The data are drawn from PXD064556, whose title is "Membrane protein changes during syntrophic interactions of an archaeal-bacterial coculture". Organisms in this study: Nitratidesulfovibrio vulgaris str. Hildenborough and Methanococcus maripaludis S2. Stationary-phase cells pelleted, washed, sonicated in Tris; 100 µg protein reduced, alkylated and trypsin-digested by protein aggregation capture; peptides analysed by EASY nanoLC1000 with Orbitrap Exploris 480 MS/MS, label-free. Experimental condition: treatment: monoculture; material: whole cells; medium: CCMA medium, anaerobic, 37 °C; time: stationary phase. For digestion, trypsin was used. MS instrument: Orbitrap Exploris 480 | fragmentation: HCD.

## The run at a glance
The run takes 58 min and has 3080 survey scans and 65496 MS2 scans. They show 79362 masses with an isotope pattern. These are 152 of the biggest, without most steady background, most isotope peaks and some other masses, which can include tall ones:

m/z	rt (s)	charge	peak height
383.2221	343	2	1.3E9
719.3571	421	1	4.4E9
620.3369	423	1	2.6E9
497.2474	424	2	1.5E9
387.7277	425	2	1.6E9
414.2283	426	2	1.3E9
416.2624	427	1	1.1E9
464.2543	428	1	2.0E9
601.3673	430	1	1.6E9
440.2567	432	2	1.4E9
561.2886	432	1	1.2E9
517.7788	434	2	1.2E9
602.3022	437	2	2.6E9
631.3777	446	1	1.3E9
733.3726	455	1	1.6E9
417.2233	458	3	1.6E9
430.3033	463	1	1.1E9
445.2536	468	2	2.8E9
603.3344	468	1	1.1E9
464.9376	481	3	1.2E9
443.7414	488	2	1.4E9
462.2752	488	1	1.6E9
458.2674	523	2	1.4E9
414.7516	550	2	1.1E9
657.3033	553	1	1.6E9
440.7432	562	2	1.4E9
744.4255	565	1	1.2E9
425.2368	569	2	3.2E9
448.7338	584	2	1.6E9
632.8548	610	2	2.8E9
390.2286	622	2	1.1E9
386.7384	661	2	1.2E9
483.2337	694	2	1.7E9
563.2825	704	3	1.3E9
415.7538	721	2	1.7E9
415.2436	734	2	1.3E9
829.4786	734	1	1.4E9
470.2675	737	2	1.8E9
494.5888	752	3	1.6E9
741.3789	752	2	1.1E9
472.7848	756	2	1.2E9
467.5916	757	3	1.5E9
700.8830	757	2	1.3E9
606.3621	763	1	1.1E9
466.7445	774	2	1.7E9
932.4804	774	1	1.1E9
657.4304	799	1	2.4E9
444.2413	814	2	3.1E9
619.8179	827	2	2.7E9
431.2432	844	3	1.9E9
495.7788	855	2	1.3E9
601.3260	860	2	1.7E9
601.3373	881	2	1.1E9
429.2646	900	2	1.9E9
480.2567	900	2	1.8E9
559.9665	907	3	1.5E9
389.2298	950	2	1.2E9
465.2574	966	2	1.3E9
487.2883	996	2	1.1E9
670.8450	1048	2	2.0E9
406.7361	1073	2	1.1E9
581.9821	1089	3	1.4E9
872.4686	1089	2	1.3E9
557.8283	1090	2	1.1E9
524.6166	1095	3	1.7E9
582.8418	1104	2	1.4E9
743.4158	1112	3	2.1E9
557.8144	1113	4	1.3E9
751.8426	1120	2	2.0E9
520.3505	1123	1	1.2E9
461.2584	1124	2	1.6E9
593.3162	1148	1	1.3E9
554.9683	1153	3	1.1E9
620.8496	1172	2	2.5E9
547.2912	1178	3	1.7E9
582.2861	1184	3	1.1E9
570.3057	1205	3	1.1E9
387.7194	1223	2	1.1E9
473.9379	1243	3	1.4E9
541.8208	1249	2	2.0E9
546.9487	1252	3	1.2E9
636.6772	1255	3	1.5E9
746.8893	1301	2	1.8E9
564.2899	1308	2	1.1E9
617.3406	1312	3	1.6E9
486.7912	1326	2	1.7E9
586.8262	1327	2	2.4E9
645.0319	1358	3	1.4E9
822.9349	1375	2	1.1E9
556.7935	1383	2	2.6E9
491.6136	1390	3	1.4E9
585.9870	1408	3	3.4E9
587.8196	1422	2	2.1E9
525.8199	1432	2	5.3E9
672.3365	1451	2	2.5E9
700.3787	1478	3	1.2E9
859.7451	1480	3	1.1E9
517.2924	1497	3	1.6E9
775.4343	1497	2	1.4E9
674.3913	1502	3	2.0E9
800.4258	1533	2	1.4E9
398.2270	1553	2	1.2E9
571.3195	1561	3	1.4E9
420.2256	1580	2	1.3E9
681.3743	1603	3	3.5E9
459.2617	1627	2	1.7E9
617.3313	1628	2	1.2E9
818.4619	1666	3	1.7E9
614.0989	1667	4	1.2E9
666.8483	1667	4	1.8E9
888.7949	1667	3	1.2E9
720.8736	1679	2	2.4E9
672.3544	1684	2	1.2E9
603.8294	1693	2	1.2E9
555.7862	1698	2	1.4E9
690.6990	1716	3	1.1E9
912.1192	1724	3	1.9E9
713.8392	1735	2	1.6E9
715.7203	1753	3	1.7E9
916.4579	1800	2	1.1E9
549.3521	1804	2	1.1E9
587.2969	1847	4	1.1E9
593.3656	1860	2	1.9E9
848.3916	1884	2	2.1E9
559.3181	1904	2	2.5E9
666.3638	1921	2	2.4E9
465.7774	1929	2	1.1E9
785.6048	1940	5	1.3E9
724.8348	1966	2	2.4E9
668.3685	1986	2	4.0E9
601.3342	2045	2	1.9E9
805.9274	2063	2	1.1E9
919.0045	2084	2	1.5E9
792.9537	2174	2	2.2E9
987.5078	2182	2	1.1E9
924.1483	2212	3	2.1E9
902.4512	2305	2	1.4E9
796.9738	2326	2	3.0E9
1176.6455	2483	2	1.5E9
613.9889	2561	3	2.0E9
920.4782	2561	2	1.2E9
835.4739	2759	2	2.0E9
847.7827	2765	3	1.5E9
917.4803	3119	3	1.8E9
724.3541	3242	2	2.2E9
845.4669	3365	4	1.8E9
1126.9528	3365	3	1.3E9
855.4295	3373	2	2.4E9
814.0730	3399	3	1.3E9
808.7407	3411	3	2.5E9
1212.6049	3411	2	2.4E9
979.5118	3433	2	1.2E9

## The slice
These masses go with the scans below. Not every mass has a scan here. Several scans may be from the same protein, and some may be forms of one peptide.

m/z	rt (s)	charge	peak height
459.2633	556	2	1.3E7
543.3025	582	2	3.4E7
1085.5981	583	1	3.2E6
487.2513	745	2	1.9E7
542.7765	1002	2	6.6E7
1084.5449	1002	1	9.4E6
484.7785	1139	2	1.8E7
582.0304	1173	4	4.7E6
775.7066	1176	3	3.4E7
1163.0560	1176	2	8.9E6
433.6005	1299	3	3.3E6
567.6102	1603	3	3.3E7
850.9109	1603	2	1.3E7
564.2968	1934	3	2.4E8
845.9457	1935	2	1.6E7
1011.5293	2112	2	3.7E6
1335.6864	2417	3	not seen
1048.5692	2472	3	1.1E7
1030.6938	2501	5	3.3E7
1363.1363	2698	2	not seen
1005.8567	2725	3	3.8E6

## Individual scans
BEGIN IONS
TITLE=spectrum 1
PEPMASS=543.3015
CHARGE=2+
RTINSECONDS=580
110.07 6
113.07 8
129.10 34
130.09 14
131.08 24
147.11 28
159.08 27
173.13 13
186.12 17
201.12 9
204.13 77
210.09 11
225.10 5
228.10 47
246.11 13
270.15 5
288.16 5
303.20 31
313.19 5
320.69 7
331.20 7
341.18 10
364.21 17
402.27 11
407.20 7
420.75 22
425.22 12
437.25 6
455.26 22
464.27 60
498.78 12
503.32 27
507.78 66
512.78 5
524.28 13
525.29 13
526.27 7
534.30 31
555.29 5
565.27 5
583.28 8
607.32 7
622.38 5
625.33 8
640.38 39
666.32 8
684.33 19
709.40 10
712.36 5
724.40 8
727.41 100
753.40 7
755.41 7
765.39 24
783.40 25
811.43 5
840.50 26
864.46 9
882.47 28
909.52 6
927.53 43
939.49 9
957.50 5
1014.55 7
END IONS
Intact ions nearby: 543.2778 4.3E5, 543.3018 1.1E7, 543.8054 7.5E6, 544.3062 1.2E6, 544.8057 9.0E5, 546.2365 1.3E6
Peak identities:
147.11 y1 +K
204.13 y2 +G
303.20 y3 +V
402.27 y4 +V
503.32 y5 +T
640.38 y6 +H
320.69 y6^2
727.41 y7 +S
364.21 y7^2
840.50 y8 +L
420.75 y8^2
927.53 y9 +S
464.27 y9^2
1014.55 y10 +S
507.78 y10^2
159.08 b2 +AS
246.11 b3 +S
583.28 b6 +LSH
684.33 b7 +T
783.40 b8 +V
882.47 b9 +V
939.49 b10 +G
129.10 y1-18
130.09 y1-17
186.12 y2-18
709.40 y7-18
909.52 y9-18
455.26 y9-18^2
498.78 y10-18^2
228.10 b3-18
341.18 b4-18
565.27 b6-18
666.32 b7-18
765.39 b8-18
864.46 b9-18
131.08 a2
555.29 a6
755.41 a8
534.30 parent-18^2
173.13 internal SL-28
201.12 internal SL
225.10 internal SH
270.15 internal SSL-18
288.16 internal SSL
425.22 internal SLSH
437.25 internal HTVV
110.07 H immonium
Possible identities:
- ASSLSHTVVGK (very high, 99%)
From: UPF0288 protein MMP0154 (MMP0154, Q6M0W4)

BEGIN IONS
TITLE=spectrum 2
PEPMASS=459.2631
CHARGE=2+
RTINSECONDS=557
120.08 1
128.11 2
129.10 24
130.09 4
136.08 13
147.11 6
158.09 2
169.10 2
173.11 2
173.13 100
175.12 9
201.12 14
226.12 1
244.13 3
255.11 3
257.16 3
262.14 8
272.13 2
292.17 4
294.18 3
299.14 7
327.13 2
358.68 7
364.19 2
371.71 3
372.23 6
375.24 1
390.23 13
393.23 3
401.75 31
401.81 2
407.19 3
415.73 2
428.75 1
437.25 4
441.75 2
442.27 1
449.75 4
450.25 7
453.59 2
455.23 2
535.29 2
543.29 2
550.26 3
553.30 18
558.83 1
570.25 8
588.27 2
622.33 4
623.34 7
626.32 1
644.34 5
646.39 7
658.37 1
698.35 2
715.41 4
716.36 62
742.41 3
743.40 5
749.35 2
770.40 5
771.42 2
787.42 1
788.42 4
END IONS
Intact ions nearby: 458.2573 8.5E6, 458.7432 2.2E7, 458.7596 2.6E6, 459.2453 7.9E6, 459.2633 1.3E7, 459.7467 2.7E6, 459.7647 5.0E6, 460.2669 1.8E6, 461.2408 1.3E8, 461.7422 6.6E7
Peak identities:
175.12 y1 +R
375.24 y3 +TV
646.39 y6 +GTI
401.75 y7^2 +R
272.13 b2 +DR
543.29 b5 +GTI
644.34 b6 +T
743.40 b7 +V
158.09 y1-17
257.16 y2-17
393.23 y7-17^2
255.11 b2-17
626.32 b6-18
715.41 a7
450.25 parent-18^2
Possible identities:
- DRGTITVR (moderate, 70%)
- anything else (very low, 30%)
From: UPF0288 protein MMP0154 (MMP0154, Q6M0W4), if the peptide is right
Further peaks fit a co-eluting peptide: SIYYKDK (2+, m/z 458.74): y1 147.11, b2 201.12, y2 262.14, b3 364.19, y3 390.23, y4 553.30, y5 716.36

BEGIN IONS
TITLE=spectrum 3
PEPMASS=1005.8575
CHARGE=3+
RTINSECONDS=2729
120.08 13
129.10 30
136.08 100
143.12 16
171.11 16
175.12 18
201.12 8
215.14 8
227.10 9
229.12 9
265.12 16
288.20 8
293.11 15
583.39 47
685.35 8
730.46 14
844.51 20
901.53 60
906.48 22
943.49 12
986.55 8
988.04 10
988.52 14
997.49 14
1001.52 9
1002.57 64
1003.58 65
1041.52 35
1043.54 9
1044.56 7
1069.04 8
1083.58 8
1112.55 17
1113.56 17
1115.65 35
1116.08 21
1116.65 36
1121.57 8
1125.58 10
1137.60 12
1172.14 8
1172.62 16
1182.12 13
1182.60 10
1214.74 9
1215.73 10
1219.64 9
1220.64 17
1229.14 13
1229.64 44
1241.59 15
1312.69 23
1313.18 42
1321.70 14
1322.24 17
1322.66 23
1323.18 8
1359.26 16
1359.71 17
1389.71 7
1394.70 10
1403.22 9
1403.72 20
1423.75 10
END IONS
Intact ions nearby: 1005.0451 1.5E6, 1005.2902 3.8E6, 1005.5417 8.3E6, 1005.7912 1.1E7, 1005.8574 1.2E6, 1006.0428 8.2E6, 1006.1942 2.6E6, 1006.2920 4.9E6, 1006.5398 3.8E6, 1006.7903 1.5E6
Peak identities:
175.12 y1 +R
1041.52 y8
1112.55 y9 +A
1241.59 y10 +E
685.35 y11^2 +K
171.11 b2 +GI
1137.60 b20^2
1116.08 y18-18^2
1172.62 y19-18^2
143.12 a2
120.08 F immonium
136.08 Y immonium
1113.56 y9 iso1
Possible identities:
- GIEPEKLLYVEIFDKEAPTTAWYFR (high, 90%)
From: UPF0288 protein MMP0154 (MMP0154, Q6M0W4)
Further peaks fit a co-eluting peptide: YESSIDGLVRVPAKDQLELDIDPSYVITGNFPVVIR (4+, m/z 1005.29): y2 288.20, b2 293.11, y5 583.39, y6 730.46, y8 901.53, y9 1002.57, b11 1219.64

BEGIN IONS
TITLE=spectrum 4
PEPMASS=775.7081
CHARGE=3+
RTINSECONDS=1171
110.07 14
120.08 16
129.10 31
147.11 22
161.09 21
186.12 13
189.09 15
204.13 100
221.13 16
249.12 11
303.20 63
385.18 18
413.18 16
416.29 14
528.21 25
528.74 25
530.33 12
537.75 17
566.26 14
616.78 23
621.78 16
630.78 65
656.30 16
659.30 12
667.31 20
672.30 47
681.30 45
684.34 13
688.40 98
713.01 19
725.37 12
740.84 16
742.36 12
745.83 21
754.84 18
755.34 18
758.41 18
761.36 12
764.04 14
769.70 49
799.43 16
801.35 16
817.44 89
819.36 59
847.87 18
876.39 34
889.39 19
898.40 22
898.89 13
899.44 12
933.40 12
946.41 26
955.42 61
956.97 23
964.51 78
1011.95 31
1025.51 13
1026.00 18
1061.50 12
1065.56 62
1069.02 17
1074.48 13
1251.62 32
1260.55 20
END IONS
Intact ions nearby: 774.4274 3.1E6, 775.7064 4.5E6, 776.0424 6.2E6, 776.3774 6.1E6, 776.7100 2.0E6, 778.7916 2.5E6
Peak identities:
147.11 y1 +K
204.13 y2 +G
303.20 y3 +V
416.29 y4 +I
530.33 y5 +N
688.40 y7 +GT
817.44 y8 +E
964.51 y9 +F
1065.56 y10 +T
1251.62 y12 +GE
725.37 y14^2 +PT
956.97 y18^2
1069.02 y20^2 +SH
713.01 y20^3
189.09 b2 +TS
413.18 b4 +SH
528.21 b5 +D
656.30 b6 +K
819.36 b7 +Y
876.39 b8 +G
1074.48 b10 +PT
537.75 b10^2
566.26 b11^2 +G
1260.55 b12 +E
630.78 b12^2
681.30 b13^2 +T
754.84 b14^2 +F
847.87 b16^2 +EG
898.40 b17^2 +T
955.42 b18^2 +N
1011.95 b19^2 +I
129.10 y1-18
186.12 y2-18
799.43 y8-18
801.35 b7-18
528.74 b10-18^2
621.78 b12-18^2
672.30 b13-18^2
745.83 b14-18^2
889.39 b17-18^2
946.41 b18-18^2
161.09 a2
769.70 parent-18^3
221.13 internal TF-28
249.12 internal TF
110.07 H immonium
120.08 F immonium
755.34 b14^2 iso1
Possible identities:
- TSSHDKYGPTGETFEGTNIVGK (very high, 99%)
From: UPF0288 protein MMP0154 (MMP0154, Q6M0W4)

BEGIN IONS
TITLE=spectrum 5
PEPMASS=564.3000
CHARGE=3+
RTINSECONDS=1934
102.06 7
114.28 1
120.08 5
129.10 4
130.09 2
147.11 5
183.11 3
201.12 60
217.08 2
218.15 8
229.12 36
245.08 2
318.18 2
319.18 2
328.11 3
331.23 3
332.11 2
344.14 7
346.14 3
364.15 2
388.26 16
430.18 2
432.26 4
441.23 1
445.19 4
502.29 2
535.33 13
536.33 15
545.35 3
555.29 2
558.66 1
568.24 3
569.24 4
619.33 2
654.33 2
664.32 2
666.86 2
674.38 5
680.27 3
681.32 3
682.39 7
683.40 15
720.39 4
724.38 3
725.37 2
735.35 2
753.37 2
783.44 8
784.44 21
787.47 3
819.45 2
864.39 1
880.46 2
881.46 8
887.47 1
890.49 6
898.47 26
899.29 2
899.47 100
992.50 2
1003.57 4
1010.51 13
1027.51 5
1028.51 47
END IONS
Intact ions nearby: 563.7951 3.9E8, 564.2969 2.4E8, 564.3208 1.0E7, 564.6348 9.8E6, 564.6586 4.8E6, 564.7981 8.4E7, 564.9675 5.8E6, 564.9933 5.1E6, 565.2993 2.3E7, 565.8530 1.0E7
Peak identities:
619.33 y5
720.39 y6 +T
819.45 y7 +V
890.49 y8 +A
1003.57 y9 +I
502.29 y9^2
666.86 y12^2 +SEI
724.38 y13^2 +D
102.06 E immonium
Possible identities:
- GSVDSEIIAVTNMAKR (high, 90%)
From: UPF0288 protein MMP0154 (MMP0154, Q6M0W4)
Further peaks fit a co-eluting peptide: VEDTFFGLAK (2+, m/z 563.79): y1 147.11, y2 218.15, b2 229.12, y3 331.23, b3 344.14, y4 388.26, b4 445.19, y5 535.33, y6 682.39, y7 783.44, y8 898.47, y9 1027.51

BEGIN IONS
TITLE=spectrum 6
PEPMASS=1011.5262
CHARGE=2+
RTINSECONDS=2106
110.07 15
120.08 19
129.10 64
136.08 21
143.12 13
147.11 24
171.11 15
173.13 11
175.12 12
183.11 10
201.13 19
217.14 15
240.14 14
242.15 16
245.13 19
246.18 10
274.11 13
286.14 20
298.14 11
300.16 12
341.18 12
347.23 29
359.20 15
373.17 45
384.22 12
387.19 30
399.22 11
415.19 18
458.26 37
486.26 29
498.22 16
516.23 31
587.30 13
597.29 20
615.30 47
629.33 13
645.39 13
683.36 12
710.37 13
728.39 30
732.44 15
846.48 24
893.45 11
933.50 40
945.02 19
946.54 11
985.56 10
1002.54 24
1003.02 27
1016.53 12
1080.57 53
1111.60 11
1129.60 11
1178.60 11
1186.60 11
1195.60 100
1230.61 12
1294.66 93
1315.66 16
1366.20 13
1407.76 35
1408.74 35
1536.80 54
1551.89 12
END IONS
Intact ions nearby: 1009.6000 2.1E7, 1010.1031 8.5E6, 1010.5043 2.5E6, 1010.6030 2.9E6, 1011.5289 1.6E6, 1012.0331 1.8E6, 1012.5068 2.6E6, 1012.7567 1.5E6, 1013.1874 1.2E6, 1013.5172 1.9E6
Peak identities:
147.11 y1 +K
246.18 y2 +V
347.23 y3 +T
645.39 y6 +GQI
732.44 y7 +S
846.48 y8 +N
933.50 y9 +S
1080.57 y10 +F
1195.60 y11 +D
1294.66 y12 +V
1407.76 y13 +I
1536.80 y14 +E
201.13 b2 +VT
373.17 b4 +DG
486.26 b5 +I
615.30 b6 +E
728.39 b7 +I
129.10 y1-18
183.11 b2-18
298.14 b3-18
597.29 b6-18
710.37 b7-18
173.13 a2
458.26 a5
587.30 a6
1003.02 parent-17^2
143.12 internal GI-28
171.11 internal GI
242.15 internal QI
274.11 internal TDG
286.14 internal DGI
300.16 internal GIE
387.19 internal TDGI
415.19 internal DGIE
120.08 F immonium
Possible identities:
- VTDGIEIVDFSNSGQITVK (very high, 99%)
From: UPF0288 protein MMP0154 (MMP0154, Q6M0W4)

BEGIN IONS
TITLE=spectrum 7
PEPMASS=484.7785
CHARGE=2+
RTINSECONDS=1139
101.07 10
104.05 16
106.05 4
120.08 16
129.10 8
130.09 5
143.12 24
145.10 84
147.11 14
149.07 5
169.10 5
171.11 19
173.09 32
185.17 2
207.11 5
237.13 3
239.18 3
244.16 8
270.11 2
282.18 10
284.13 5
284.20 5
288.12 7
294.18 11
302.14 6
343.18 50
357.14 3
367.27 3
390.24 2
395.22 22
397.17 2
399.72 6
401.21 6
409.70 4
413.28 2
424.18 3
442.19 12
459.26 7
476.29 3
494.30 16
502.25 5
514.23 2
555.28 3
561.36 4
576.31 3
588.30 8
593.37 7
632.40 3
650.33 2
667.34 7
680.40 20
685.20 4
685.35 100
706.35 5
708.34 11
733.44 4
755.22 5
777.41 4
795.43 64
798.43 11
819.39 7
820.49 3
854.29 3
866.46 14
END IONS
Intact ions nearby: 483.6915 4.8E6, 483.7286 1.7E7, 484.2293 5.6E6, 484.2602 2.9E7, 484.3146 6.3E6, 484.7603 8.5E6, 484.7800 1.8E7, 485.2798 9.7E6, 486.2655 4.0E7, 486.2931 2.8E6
Peak identities:
147.11 y1 +K
244.16 y2 +P
459.26 y4 +NT
588.30 y5 +E
685.35 y6 +P
343.18 y6^2
798.43 y7 +L
399.72 y7^2
171.11 b2 +GL
284.20 b3 +L
129.10 y1-18
130.09 y1-17
667.34 y6-18
143.12 a2
442.19 internal PENT
Possible identities:
- GLLPENTPK (very high, 99%)
From: UPF0288 protein MMP0154 (MMP0154, Q6M0W4)
Further peaks fit a co-eluting peptide: TADSVVTFK (2+, m/z 484.26): b2 173.09, b3 288.12, y2 294.18, y4 494.30, y5 593.37, y6 680.40, y7 795.43, y8 866.46

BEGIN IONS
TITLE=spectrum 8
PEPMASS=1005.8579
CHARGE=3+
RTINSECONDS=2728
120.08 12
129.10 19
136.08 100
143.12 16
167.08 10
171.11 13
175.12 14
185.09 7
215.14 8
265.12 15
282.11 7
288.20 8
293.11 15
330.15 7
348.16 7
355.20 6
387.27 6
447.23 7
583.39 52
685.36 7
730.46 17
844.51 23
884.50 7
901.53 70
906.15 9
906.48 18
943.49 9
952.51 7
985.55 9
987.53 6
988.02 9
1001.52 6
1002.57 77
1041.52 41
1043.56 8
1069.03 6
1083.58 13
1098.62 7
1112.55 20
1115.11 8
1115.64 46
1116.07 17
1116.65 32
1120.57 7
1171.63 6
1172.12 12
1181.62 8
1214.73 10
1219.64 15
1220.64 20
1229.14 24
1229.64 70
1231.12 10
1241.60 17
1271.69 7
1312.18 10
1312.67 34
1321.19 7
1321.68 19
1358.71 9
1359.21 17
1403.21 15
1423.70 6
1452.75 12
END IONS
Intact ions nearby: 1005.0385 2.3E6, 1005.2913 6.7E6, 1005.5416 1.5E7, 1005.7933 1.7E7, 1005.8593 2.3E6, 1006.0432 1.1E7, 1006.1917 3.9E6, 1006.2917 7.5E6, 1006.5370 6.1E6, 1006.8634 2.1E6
Same precursor as scan 3 and at about the same time. Recurring here: scan 3's b2, y1, y8, y9, y10 and y11^2.
Peak identities:
175.12 y1 +R
1041.52 y8
1112.55 y9 +A
1241.60 y10 +E
685.36 y11^2 +K
1181.62 y19^2
1358.71 y22^2 +PEK
906.15 y22^3
171.11 b2 +GI
1271.69 b11
952.51 b16^2
988.02 b17^2 +A
1116.07 y18-18^2
143.12 a2
355.20 internal PEK
120.08 F immonium
136.08 Y immonium
906.48 y22^3 iso1
1359.21 y22^2 iso1
Possible identities:
- GIEPEKLLYVEIFDKEAPTTAWYFR (high, 90%)
From: UPF0288 protein MMP0154 (MMP0154, Q6M0W4)
Further peaks fit a co-eluting peptide: YESSIDGLVRVPAKDQLELDIDPSYVITGNFPVVIR (4+, m/z 1005.29): y2 288.20, b2 293.11, y3 387.27, y5 583.39, y6 730.46, y7 844.51, y8 901.53, y9 1002.57, b10 1120.57, y11 1214.73, b11 1219.64

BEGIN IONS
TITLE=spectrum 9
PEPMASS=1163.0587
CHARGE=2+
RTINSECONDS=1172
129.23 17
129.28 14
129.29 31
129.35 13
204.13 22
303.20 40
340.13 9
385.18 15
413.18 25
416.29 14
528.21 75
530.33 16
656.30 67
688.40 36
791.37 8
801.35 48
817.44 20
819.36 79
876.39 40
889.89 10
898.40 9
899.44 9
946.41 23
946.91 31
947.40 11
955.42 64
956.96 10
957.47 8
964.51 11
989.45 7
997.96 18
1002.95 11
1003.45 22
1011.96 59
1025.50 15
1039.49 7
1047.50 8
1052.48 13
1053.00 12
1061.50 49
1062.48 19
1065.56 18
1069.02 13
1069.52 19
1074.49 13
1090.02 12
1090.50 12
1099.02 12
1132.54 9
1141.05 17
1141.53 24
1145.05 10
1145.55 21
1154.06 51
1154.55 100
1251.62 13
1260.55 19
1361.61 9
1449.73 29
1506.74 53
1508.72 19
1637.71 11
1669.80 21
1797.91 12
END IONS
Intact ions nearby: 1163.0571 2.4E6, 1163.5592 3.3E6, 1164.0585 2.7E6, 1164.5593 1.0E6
The same neutral mass as scan 4, at another charge and at about the same time. Shared peaks include that scan's y5, y7, y8, y9, y10, y12, y18^2 and y20^2.
Peak identities:
204.13 y2 +GK
303.20 y3 +V
416.29 y4 +I
530.33 y5 +N
688.40 y7 +GT
817.44 y8 +E
964.51 y9 +F
1065.56 y10 +T
1251.62 y12 +GE
1449.73 y14 +PT
1506.74 y15 +G
1669.80 y16 +Y
1797.91 y17 +K
899.44 y17^2
956.96 y18^2 +D
1025.50 y19^2 +H
1069.02 y20^2 +S
413.18 b4
528.21 b5 +D
656.30 b6 +K
819.36 b7 +Y
876.39 b8 +G
1074.49 b10 +PT
1260.55 b12 +GE
1361.61 b13 +T
1637.71 b15 +FE
898.40 b17^2 +GT
955.42 b18^2 +N
1011.96 b19^2 +I
1061.50 b20^2 +V
801.35 b7-18
889.89 b17-17^2
946.41 b18-18^2
946.91 b18-17^2
1002.95 b19-18^2
1003.45 b19-17^2
1052.48 b20-18^2
385.18 a4
791.37 a7
1154.06 parent-18^2
1154.55 parent-17^2
340.13 internal SHD
1069.52 y20^2 iso1
Possible identities:
- TSSHDKYGPTGETFEGTNIVGK (very high, 99%)
From: UPF0288 protein MMP0154 (MMP0154, Q6M0W4)

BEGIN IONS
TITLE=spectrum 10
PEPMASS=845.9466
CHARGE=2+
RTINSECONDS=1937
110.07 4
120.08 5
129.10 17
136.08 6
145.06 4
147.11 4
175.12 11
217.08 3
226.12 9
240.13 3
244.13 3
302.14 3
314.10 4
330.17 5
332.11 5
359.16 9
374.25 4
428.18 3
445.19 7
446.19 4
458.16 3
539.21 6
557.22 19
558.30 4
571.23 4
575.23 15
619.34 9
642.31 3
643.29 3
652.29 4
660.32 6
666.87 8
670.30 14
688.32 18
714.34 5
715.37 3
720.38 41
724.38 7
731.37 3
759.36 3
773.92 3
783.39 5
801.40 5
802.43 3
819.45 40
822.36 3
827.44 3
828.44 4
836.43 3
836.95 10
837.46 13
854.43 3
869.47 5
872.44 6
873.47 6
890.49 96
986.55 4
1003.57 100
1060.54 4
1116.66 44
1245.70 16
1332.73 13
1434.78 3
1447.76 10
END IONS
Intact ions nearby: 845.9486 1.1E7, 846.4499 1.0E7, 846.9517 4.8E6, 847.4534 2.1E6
The same neutral mass as scan 5, at another charge and at about the same time. Shared peaks include that scan's y5, y6, y7, y8, y9, y12^2 and y13^2.
Peak identities:
175.12 y1 +R
374.25 y3 +AK
619.34 y5 +NM
720.38 y6 +T
819.45 y7 +V
890.49 y8 +A
1003.57 y9 +I
1116.66 y10 +I
1245.70 y11 +E
1332.73 y12 +S
666.87 y12^2
1447.76 y13 +D
724.38 y13^2
773.92 y14^2 +V
145.06 b2 +GS
359.16 b4 +VD
446.19 b5 +S
575.23 b6 +E
688.32 b7 +I
801.40 b8 +I
872.44 b9 +A
802.43 y7-17
873.47 y8-17
986.55 y9-17
226.12 b3-18
428.18 b5-18
557.22 b6-18
670.30 b7-18
783.39 b8-18
854.43 b9-18
660.32 a7
217.08 internal SE
302.14 internal SVD
314.10 internal DSE-18
330.17 internal SEI
332.11 internal DSE
445.19 internal DSEI
Possible identities:
- GSVDSEIIAVTNMAKR (very high, 99%)
From: UPF0288 protein MMP0154 (MMP0154, Q6M0W4)

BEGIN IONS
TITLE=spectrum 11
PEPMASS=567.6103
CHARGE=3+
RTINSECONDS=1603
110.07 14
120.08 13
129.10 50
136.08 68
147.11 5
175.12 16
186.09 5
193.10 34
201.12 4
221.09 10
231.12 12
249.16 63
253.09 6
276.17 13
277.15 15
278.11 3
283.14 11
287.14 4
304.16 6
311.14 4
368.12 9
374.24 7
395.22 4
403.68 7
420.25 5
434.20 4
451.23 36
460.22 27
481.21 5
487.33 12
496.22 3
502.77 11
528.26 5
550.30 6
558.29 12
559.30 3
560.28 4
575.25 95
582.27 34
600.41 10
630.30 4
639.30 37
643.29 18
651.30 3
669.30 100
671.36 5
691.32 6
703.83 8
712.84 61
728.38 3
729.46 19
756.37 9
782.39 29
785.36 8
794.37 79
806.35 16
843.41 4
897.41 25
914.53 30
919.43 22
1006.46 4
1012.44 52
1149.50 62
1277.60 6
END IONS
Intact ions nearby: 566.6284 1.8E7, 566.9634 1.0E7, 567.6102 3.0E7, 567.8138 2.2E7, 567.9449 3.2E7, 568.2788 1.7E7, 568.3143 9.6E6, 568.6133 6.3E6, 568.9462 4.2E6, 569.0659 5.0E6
Peak identities:
175.12 y1 +R
304.16 y2 +E
451.23 y3 +F
582.27 y4 +M
669.30 y5 +S
782.39 y6 +I
897.41 y7 +D
1012.44 y8 +D
1149.50 y9 +H
575.25 y9^2
1277.60 y10 +K
639.30 y10^2
712.84 y11^2 +F
794.37 y12^2 +Y
277.15 b2 +IY
919.43 b7
460.22 b7^2
560.28 b9^2 +IS
287.14 y2-17
434.20 y3-17
651.30 y5-18
630.30 y10-18^2
703.83 y11-18^2
785.36 y12-18^2
671.36 b5-18
249.16 a2
201.12 internal IS
253.09 internal HD
276.17 internal FK
283.14 internal YF-28
311.14 internal YF
368.12 internal HDD
496.22 internal KHDD
528.26 internal FKHD
110.07 H immonium
120.08 F immonium
136.08 Y immonium
Possible identities:
- IYFKHDDISMFER (very high, 99%)
From: UPF0288 protein MMP0154 (MMP0154, Q6M0W4)
Further peaks fit a co-eluting peptide: GYGQEIINLK (2+, m/z 567.81): y1 147.11, b2 221.09, b3 278.11, y3 374.24, y4 487.33, y5 600.41, y6 729.46, y8 914.53

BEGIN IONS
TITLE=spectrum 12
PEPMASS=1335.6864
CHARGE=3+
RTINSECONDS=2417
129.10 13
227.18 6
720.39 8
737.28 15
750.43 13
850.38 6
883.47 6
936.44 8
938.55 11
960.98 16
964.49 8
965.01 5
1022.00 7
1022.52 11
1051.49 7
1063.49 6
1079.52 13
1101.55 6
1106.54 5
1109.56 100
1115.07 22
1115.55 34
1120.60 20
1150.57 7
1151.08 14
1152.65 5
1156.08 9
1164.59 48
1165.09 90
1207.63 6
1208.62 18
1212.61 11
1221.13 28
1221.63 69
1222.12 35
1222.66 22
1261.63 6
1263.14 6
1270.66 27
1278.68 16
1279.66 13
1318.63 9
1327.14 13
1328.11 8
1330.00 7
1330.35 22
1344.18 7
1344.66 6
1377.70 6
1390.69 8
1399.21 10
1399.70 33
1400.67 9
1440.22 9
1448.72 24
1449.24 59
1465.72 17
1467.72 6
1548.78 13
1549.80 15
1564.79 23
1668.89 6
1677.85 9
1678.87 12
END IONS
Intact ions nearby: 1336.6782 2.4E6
Peak identities:
720.39 y6
883.47 y7 +Y
1109.56 y9 +PE
1208.62 y10 +V
1465.72 y12 +EQ
1564.79 y13 +V
1677.85 y14 +I
227.18 b2 +LL
938.55 b8
964.49 b17^2
1022.00 b18^2 +D
1079.52 b19^2 +D
1115.07 b20^2 +A
1164.59 b21^2 +V
1221.13 b22^2 +I
1270.66 b23^2 +V
1399.21 b25^2 +EQ
1448.72 b26^2 +V
129.10 y1-18
750.43 b6-18
1106.54 b20-17^2
1156.08 b21-17^2
1212.61 b22-17^2
1261.63 b23-18^2
1390.69 b25-17^2
1440.22 b26-17^2
1330.00 parent-17^3
737.28 internal PEYTMD
1165.09 b21^2 iso1
1221.63 b22^2 iso1
1449.24 b26^2 iso1
Possible identities:
- LLFEKHGITLKMEGNTDDDAVIVEQVPEYTMDILK (high, 90%)
From: UPF0288 protein MMP0154 (MMP0154, Q6M0W4)

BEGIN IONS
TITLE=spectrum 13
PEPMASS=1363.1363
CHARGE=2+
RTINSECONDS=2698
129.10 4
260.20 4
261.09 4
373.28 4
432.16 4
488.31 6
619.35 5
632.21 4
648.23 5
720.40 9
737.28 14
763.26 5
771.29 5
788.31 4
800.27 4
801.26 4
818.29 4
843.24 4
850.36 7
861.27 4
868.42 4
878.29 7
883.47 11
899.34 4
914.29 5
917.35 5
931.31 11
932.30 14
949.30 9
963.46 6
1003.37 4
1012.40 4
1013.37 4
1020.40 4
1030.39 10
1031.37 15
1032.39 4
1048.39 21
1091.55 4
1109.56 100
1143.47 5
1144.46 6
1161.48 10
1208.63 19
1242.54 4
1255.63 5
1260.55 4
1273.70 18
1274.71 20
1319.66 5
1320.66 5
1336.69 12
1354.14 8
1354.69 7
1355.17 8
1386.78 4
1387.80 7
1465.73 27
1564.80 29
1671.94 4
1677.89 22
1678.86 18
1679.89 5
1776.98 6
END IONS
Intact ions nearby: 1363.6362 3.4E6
Compared with scan 12, this peptide measures about 1279.78 Da lighter. The peaks in common include scan 12's y6, y7, y9, y10, y12, y13 and y14.
Peak identities:
260.20 y2 +LK
373.28 y3 +I
488.31 y4 +D
619.35 y5 +M
720.40 y6 +T
883.47 y7 +Y
1109.56 y9 +PE
1208.63 y10 +V
1336.69 y11 +Q
1465.73 y12 +E
1564.80 y13 +V
1677.89 y14 +I
261.09 b2 +ME
432.16 b4 +GN
648.23 b6 +TD
763.26 b7 +D
878.29 b8 +D
1048.39 b10 +AV
1161.48 b11 +I
1260.55 b12 +V
129.10 y1-18
1091.55 y9-18
1319.66 y11-17
861.27 b8-17
931.31 b9-18
932.30 b9-17
1030.39 b10-18
1031.37 b10-17
1143.47 b11-18
1144.46 b11-17
1242.54 b12-18
1020.40 a10
1354.14 parent-18^2
737.28 internal PEYTMD
1320.66 y11-17 iso1
Possible identities:
- MEGNTDDDAVIVEQVPEYTMDILK (very high, 99%)
From: UPF0288 protein MMP0154 (MMP0154, Q6M0W4)

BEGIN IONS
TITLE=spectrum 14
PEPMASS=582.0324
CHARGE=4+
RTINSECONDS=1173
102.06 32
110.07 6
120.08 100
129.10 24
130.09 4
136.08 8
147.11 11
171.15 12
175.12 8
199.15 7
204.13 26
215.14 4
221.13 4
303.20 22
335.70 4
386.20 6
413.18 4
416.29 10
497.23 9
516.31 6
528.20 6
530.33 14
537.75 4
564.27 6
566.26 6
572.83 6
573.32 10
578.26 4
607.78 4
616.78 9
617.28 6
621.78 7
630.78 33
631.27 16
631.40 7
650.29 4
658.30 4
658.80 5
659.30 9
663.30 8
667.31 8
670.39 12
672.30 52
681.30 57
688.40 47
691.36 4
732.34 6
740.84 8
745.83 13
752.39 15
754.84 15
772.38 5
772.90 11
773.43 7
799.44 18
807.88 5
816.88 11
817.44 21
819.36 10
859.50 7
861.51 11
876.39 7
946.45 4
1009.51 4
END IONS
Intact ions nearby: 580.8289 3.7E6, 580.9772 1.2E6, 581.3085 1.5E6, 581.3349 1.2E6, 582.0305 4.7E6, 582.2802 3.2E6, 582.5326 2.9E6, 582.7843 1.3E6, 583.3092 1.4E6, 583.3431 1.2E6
Same neutral mass as scan 4, at another charge and at about the same time. Shared peaks include scan 4's b14^2, y1, y2, y3, y4, y5, y7 and y8.
Peak identities:
147.11 y1 +K
204.13 y2 +G
303.20 y3 +V
416.29 y4 +I
530.33 y5 +N
688.40 y7 +GT
817.44 y8 +E
413.18 b4
528.20 b5 +D
819.36 b7 +KY
876.39 b8 +G
537.75 b10^2 +PT
566.26 b11^2 +G
630.78 b12^2 +E
681.30 b13^2 +T
754.84 b14^2 +F
129.10 y1-18
130.09 y1-17
670.39 y7-18
335.70 y7-18^2
799.44 y8-18
621.78 b12-18^2
672.30 b13-18^2
745.83 b14-18^2
386.20 internal GTNI
102.06 E immonium
110.07 H immonium
120.08 F immonium
136.08 Y immonium
Possible identities:
- TSSHDKYGPTGETFEGTNIVGK (very high, 99%)
From: UPF0288 protein MMP0154 (MMP0154, Q6M0W4)

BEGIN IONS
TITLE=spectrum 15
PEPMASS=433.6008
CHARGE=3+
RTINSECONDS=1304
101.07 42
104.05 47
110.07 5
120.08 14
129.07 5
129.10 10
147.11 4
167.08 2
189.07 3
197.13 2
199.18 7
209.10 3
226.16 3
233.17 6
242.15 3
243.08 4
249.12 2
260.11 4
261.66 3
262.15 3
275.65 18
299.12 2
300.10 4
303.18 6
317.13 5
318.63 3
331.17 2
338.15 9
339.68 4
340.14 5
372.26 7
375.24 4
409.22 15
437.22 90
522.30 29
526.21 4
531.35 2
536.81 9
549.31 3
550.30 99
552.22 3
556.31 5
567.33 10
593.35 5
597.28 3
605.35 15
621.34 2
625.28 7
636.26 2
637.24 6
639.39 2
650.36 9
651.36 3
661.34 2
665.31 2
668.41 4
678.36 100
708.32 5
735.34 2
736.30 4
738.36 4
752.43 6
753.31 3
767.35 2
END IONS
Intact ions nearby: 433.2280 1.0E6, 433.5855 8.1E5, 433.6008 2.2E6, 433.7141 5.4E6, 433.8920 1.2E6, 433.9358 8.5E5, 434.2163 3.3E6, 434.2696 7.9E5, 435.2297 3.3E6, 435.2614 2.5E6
Peak identities:
147.11 y1 +K
531.35 y5
668.41 y6 +H
536.81 y9^2 +FEK
593.35 y10^2 +L
129.10 y1-18
199.18 a2
110.07 H immonium
120.08 F immonium
Possible identities:
- LLFEKHGITLK (high, 90%)
From: UPF0288 protein MMP0154 (MMP0154, Q6M0W4)

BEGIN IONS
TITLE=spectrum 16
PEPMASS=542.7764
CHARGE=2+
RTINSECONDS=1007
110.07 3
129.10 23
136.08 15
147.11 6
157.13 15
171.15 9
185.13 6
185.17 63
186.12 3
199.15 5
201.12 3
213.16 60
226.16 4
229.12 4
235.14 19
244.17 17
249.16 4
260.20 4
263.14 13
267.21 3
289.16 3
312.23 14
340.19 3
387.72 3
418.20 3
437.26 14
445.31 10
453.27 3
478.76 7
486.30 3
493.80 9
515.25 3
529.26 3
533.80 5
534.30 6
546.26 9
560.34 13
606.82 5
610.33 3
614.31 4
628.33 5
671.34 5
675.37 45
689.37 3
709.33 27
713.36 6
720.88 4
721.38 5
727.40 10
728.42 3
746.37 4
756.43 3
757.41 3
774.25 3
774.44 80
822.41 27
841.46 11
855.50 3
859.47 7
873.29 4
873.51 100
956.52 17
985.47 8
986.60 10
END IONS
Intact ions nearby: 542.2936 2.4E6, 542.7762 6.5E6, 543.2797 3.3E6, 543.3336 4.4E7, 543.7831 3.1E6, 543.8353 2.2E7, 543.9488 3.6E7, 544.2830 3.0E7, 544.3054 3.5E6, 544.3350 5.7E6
Peak identities:
289.16 y2 +NR
418.20 y3 +E
546.26 y4 +Q
709.33 y5 +Y
822.41 y6 +I
985.47 y7 +Y
263.14 b2 +VY
235.14 a2
136.08 Y immonium
Possible identities:
- VYIYQENR (very high, 99%)
From: UPF0288 protein MMP0154 (MMP0154, Q6M0W4)
Further peaks fit a co-eluting peptide: VLVVDDGKLK (2+, m/z 543.33): y1 147.11, b2 213.16, y2 260.20, b3 312.23, y4 445.31, y5 560.34, y6 675.37, y7 774.44, y8 873.51

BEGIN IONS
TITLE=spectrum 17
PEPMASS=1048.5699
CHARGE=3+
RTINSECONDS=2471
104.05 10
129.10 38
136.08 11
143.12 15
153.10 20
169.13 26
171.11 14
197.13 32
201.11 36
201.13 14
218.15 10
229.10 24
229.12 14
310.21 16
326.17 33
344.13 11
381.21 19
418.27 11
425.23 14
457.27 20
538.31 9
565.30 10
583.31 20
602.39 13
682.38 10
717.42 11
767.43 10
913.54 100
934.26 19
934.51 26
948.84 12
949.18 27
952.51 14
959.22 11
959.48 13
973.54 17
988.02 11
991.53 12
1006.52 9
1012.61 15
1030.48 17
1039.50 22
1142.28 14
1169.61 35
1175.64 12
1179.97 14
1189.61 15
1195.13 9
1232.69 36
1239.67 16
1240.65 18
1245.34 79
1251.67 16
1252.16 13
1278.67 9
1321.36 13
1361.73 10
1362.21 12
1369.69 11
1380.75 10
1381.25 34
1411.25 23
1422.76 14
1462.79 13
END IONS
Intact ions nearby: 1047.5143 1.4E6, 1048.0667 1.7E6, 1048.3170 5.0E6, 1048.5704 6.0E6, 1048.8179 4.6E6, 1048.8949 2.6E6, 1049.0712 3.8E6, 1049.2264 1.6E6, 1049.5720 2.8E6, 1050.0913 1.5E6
Compared with scan 8, this peptide measures about 128.14 Da heavier. Shared peaks include that scan's b2, b16^2 and b17^2. Moved by the same mass, divided by the ion's charge: that scan's y22^2 to 1422.76 (y23^2 here), y22^3 to 948.84 (y23^3 here).
Peak identities:
1169.61 y9
1240.65 y10 +A
1369.69 y11 +E
1422.76 y23^2
948.84 y23^3
171.11 b2 +GI
767.43 b7
952.51 b16^2
988.02 b17^2 +A
129.10 y1-18
153.10 b2-18
143.12 a2
136.08 Y immonium
949.18 y23^3 iso1
Possible identities:
- GIEPEKLLYVEIFDKEAPTTAWYFRK (low, 60%)
- anything else (low, 40%)
From: UPF0288 protein MMP0154 (MMP0154, Q6M0W4), if the peptide is right
Further peaks fit a co-eluting peptide: IDPMPVITGDVKYPSDLNEKFEKLNIGYVPVDALSIAK (4+, m/z 1048.07): y2 218.15, b3 326.17, y4 418.27, y6 602.39, y7 717.42, y9 913.54, y10 1012.61, y12 1232.69

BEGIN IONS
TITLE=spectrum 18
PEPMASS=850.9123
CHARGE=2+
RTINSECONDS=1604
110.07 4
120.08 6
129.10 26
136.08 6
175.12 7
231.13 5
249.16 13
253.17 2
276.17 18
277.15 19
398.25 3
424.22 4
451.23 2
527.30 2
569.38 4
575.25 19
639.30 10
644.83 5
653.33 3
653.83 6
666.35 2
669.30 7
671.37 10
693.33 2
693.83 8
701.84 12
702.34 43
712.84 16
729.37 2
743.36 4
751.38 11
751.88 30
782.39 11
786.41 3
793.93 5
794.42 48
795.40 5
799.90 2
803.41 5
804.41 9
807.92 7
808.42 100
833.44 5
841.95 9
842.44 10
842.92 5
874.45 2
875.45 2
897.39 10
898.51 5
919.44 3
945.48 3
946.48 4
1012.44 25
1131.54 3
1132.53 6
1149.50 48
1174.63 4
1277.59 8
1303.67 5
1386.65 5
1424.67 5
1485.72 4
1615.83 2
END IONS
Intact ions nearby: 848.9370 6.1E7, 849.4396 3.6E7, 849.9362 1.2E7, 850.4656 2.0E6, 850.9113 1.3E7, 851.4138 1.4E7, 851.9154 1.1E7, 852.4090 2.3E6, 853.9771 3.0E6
Same neutral mass as scan 11, in a different charge state and at about the same time. Shared peaks include scan 11's y5, y6, y8, y9, y9^2, y10, y10^2 and y11^2.
Peak identities:
175.12 y1 +R
451.23 y3 +FE
669.30 y5 +SM
782.39 y6 +I
1012.44 y8 +DD
1149.50 y9 +H
575.25 y9^2
1277.59 y10 +K
639.30 y10^2
1424.67 y11 +F
712.84 y11^2
277.15 b2 +IY
424.22 b3 +F
804.41 b6 +KHD
919.44 b7 +D
671.37 b5-18
249.16 a2
110.07 H immonium
120.08 F immonium
136.08 Y immonium
Possible identities:
- IYFKHDDISMFER (very high, 99%)
From: UPF0288 protein MMP0154 (MMP0154, Q6M0W4)

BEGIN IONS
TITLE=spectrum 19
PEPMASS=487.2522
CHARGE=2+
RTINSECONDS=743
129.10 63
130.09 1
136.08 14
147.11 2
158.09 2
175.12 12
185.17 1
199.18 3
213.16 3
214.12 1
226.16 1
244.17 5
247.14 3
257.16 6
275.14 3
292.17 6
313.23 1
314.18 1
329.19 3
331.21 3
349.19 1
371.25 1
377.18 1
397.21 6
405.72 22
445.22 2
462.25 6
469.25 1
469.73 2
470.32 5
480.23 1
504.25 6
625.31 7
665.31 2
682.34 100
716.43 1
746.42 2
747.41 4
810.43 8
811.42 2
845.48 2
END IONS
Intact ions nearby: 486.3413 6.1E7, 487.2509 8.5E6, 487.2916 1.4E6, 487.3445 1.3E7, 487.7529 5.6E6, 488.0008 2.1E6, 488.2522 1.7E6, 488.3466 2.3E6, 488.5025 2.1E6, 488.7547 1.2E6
Peak identities:
175.12 y1 +R
331.21 y3 +GV
462.25 y4 +M
625.31 y5 +Y
682.34 y6 +G
810.43 y7 +K
405.72 y7^2
292.17 b2 +YK
349.19 b3 +G
158.09 y1-17
257.16 y2-17
314.18 y3-17
445.22 y4-17
665.31 y6-17
397.21 y7-17^2
275.14 b2-17
480.23 internal KGYM
136.08 Y immonium
Possible identities:
- YKGYMGVR (very high, 99%)
From: UPF0288 protein MMP0154 (MMP0154, Q6M0W4)

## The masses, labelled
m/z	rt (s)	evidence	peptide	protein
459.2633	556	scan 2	DRGTITVR (uncertain)	UPF0288 protein MMP0154 (Q6M0W4), if the peptide is right
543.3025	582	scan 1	ASSLSHTVVGK	UPF0288 protein MMP0154 (Q6M0W4)
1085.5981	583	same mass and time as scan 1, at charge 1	ASSLSHTVVGK	UPF0288 protein MMP0154 (Q6M0W4)
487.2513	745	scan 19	YKGYMGVR	UPF0288 protein MMP0154 (Q6M0W4)
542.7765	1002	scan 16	VYIYQENR	UPF0288 protein MMP0154 (Q6M0W4)
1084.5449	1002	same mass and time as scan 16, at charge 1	VYIYQENR	UPF0288 protein MMP0154 (Q6M0W4)
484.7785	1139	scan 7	GLLPENTPK	UPF0288 protein MMP0154 (Q6M0W4)
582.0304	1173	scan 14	TSSHDKYGPTGETFEGTNIVGK	UPF0288 protein MMP0154 (Q6M0W4)
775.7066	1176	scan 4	TSSHDKYGPTGETFEGTNIVGK	UPF0288 protein MMP0154 (Q6M0W4)
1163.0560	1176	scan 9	TSSHDKYGPTGETFEGTNIVGK	UPF0288 protein MMP0154 (Q6M0W4)
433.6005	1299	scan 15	LLFEKHGITLK	UPF0288 protein MMP0154 (Q6M0W4)
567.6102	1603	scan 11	IYFKHDDISMFER	UPF0288 protein MMP0154 (Q6M0W4)
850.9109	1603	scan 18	IYFKHDDISMFER	UPF0288 protein MMP0154 (Q6M0W4)
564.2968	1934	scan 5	GSVDSEIIAVTNMAKR	UPF0288 protein MMP0154 (Q6M0W4)
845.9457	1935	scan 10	GSVDSEIIAVTNMAKR	UPF0288 protein MMP0154 (Q6M0W4)
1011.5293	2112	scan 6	VTDGIEIVDFSNSGQITVK	UPF0288 protein MMP0154 (Q6M0W4)
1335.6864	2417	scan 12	LLFEKHGITLKMEGNTDDDAVIVEQVPEYTMDILK	UPF0288 protein MMP0154 (Q6M0W4)
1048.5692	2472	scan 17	GIEPEKLLYVEIFDKEAPTTAWYFRK (uncertain)	UPF0288 protein MMP0154 (Q6M0W4), if the peptide is right
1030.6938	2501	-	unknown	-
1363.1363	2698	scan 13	MEGNTDDDAVIVEQVPEYTMDILK	UPF0288 protein MMP0154 (Q6M0W4)
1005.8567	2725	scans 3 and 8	GIEPEKLLYVEIFDKEAPTTAWYFR	UPF0288 protein MMP0154 (Q6M0W4)

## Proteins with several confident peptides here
- Scans 1, 3, 4, 5, 6, 7, 8, 9, 10, 11, 12, 13, 14, 15, 16, 18 and 19: 12 peptides of UPF0288 protein MMP0154 (MMP0154, Q6M0W4). These scans cover residues 267-304, 322-356, 364-388, 403-415 and 422-476 of its 501 residues. Scans 2 and 17 may belong here too.